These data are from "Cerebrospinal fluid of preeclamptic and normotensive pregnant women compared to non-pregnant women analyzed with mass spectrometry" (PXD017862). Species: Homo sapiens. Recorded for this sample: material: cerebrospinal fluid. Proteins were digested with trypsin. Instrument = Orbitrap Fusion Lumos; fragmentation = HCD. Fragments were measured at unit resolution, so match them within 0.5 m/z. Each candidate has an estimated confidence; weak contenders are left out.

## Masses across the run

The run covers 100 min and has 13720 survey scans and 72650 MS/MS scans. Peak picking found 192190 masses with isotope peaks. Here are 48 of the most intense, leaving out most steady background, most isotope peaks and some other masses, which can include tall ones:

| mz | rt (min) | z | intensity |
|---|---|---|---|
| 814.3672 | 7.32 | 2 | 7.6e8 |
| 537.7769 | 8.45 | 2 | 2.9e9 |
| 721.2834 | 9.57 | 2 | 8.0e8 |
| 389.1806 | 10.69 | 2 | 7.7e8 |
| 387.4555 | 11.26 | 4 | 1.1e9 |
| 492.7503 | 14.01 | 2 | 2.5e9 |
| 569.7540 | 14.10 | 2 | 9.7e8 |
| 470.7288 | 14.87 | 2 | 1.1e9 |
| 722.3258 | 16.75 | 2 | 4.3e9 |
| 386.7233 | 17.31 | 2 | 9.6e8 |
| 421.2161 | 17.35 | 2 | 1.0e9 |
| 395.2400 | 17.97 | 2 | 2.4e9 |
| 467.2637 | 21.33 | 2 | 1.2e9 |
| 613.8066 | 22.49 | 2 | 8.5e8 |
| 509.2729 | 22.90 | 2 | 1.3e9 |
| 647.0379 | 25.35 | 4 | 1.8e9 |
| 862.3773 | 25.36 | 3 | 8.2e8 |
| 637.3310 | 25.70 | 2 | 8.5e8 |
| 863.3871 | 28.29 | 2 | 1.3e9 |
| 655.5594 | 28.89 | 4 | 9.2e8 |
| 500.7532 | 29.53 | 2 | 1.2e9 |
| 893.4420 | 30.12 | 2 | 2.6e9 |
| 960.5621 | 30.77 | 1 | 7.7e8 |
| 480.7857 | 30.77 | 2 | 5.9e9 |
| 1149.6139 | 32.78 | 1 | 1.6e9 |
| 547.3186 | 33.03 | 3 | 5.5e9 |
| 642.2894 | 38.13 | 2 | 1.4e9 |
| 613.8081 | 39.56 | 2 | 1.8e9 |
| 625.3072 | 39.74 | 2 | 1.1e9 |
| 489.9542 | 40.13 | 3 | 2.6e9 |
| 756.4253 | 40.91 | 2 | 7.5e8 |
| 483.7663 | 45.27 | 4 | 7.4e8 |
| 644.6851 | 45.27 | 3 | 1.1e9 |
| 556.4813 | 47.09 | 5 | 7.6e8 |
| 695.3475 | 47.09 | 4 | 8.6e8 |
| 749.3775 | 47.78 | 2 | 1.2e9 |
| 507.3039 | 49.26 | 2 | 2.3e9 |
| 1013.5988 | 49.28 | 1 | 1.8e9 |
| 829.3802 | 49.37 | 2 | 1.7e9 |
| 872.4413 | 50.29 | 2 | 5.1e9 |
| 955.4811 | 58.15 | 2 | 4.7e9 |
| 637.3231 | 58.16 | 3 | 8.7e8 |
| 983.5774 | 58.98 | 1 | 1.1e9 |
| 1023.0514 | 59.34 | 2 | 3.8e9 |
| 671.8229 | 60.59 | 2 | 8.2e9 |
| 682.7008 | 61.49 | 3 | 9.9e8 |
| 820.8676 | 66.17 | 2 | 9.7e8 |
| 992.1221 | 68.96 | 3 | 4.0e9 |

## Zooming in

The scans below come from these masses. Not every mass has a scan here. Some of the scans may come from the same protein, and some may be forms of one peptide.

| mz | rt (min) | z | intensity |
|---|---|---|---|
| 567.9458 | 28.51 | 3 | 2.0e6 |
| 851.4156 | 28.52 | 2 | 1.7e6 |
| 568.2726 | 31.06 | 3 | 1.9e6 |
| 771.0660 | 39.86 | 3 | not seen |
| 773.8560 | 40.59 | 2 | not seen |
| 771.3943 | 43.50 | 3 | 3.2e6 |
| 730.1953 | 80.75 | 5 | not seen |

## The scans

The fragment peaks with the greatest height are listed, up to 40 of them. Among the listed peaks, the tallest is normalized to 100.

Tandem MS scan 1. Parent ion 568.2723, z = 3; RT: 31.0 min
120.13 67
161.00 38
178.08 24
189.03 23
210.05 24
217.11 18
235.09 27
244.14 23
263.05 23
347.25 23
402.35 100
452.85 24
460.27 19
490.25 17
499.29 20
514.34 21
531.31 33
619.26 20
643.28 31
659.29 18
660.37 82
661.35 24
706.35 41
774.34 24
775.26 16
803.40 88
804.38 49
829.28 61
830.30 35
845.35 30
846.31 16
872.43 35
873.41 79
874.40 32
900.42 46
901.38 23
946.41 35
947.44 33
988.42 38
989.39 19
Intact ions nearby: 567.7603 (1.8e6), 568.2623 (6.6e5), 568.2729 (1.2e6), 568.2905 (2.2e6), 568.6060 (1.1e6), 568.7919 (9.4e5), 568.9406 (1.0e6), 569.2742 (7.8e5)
Assignments: 210.05 y3²⁺; 244.14 a2; 402.35 y7²⁺; 490.25 y4; 499.29 b9²⁺; 514.34 b4; 619.26 y5; 643.28 b5; 706.35 y6; 774.34 y14²⁺; 803.40 y7; 804.38 y7 iso1; 829.28 b7; 830.30 b7 iso1; 900.42 b8; 901.38 b8 iso1
Peptide matches:
* RDELEEGAPSQ[Deamidated]AMLR	0.98
From: Neuroendocrine convertase 1 (PCSK1, P29120)

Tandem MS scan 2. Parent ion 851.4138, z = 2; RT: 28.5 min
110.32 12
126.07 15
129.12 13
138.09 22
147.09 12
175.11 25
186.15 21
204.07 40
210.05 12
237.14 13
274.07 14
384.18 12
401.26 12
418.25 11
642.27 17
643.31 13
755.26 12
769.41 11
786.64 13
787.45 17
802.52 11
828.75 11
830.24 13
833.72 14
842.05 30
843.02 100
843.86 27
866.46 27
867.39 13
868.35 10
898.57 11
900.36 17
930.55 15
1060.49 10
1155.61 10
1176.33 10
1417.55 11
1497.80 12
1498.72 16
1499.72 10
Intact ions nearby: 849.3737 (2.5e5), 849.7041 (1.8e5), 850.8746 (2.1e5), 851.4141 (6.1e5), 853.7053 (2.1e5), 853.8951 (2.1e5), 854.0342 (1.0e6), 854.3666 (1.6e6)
Assignments: 129.12 a1; 175.11 y1; 384.18 b3-NH3; 401.26 b3 or y3-H2O; 642.27 b12²⁺ or y12-H2O²⁺; 643.31 b5; 755.26 b6-NH3; 802.52 y7; 842.05 p-H2O²⁺; 900.36 b8; 930.55 y9
Peptide matches:
* RDELEEGAPSQAMLR	0.90
From: Neuroendocrine convertase 1 (PCSK1, P29120)

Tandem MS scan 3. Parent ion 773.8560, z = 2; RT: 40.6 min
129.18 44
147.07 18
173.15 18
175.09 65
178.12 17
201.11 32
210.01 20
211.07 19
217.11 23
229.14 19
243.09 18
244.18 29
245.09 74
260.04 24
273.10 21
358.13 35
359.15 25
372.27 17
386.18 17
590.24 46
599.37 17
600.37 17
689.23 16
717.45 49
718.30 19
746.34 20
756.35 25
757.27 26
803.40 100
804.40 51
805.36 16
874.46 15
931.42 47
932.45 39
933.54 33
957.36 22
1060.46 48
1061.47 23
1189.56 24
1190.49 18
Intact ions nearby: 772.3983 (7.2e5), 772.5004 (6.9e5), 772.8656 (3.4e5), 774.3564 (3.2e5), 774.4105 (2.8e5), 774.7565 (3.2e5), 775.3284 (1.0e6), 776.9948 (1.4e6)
Assignments: 175.09 y1; 217.11 a2; 245.09 b2; 358.13 b3; 689.23 y6-NH3; 803.40 y7; 804.40 y7 iso1; 874.46 y8; 931.42 y9; 1060.46 y10; 1061.47 y10 iso1; 1189.56 y11; 1190.49 y11 iso1
Peptide matches:
* DELEEGAPSQ[Deamidated]AMLR	0.85
From: Neuroendocrine convertase 1 (PCSK1, P29120)

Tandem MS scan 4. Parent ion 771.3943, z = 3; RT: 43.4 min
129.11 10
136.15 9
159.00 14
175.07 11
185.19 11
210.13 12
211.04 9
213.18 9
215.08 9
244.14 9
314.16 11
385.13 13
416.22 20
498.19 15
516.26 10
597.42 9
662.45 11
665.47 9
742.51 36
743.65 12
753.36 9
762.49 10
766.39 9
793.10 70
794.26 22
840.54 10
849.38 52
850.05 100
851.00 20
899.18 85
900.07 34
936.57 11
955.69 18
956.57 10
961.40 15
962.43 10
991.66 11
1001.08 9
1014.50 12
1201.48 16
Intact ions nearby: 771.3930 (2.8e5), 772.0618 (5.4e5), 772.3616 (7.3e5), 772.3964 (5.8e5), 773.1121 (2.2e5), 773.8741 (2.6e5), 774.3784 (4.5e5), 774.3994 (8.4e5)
Assignments: 159.00 a2; 175.07 y1; 385.13 b4-H2O; 416.22 y3; 498.19 b5-H2O or y8²⁺; 516.26 b5; 597.42 b6-H2O; 662.45 y12²⁺; 742.51 y13²⁺; 766.39 y6-H2O; 793.10 y14²⁺; 840.54 y15-H2O²⁺; 849.38 y15²⁺; 899.18 y16²⁺; 955.69 y17²⁺; 961.40 a9
Peptide matches:
* EGDTLVLTC[Carbamidomethyl]AVTGNPRPN[Deamidated]QIR	0.65
* EGDTLVLTC[Carbamidomethyl]AVTGN[Deamidated]PRPNQIR	0.15
* EGDTLVLTC[Carbamidomethyl]AVTGNPRPNQ[Deamidated]IR	0.05
From: Cell adhesion molecule 4 (CADM4, Q8NFZ8)

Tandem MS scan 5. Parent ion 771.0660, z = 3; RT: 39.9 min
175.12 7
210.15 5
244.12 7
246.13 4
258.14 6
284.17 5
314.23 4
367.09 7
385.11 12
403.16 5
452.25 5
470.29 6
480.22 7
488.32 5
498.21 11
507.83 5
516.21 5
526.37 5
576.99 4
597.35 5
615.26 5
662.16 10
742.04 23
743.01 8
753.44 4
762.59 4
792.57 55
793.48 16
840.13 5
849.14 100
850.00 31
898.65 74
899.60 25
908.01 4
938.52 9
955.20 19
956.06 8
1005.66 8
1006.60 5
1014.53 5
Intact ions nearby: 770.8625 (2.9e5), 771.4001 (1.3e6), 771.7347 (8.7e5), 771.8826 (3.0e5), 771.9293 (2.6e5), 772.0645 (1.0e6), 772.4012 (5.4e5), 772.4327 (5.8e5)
Assignments: 175.12 y1; 284.17 b3-H2O; 314.23 y5²⁺; 385.11 b4-H2O or y10³⁺; 403.16 b4; 498.21 b5-H2O; 516.21 b5; 526.37 y9²⁺; 576.99 y10²⁺; 597.35 b6-H2O; 615.26 b6; 662.16 y12²⁺; 742.04 y13²⁺; 792.57 y14²⁺; 849.14 y15²⁺; 898.65 y16²⁺; 955.20 y17²⁺; 1005.66 y18²⁺
Peptide matches:
* EGDTLVLTC[Carbamidomethyl]AVTGNPRPNQIR	0.99
From: Cell adhesion molecule 4 (CADM4, Q8NFZ8)

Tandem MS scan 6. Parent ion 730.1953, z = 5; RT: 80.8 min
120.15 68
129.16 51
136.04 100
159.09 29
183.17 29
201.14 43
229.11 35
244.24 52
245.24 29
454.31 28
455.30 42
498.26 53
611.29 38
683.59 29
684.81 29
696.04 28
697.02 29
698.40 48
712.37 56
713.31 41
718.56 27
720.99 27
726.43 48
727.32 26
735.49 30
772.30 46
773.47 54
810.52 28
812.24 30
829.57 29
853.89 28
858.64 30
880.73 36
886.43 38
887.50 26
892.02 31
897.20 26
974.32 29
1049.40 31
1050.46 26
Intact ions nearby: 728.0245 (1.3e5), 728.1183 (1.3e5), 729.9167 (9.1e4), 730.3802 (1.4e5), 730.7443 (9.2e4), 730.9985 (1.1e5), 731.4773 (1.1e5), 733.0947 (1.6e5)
Assignments: 120.15 immonium F; 129.16 y1-H2O; 136.04 immonium Y; 201.14 a2; 229.11 b2; 244.24 y2; 454.31 y4; 698.40 y6; 726.43 p-H2O⁵⁺; 880.73 y22³⁺; 974.32 y8
Peptide matches:
* IDYGVFAKLPNLLQLHLEHNNLEEFPFPLPK as its M+1 isotope	0.80
From: Osteomodulin (OMD, Q99983), if the peptide is right

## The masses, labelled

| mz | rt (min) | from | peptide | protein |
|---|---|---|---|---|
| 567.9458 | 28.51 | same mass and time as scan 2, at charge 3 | RDELEEGAPSQAMLR | PCSK1 |
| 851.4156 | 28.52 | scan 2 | RDELEEGAPSQAMLR | PCSK1 |
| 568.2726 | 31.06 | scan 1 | RDELEEGAPSQ[Deamidated]AMLR | PCSK1 |
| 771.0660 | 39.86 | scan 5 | EGDTLVLTC[Carbamidomethyl]AVTGNPRPNQIR | CADM4 |
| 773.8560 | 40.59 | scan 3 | DELEEGAPSQ[Deamidated]AMLR | PCSK1 |
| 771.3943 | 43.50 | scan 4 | EGDTLVLTC[Carbamidomethyl]AVTGNPRPN[Deamidated]QIR (site uncertain) | CADM4 |
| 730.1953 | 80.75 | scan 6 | IDYGVFAKLPNLLQLHLEHNNLEEFPFPLPK as its M+1 isotope (uncertain) | OMD, if the peptide is right |

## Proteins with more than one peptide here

- Scans 1, 2 and 3: 2 peptides of Neuroendocrine convertase 1 (PCSK1, P29120). These scans cover residues 655-669 of its 753 residues.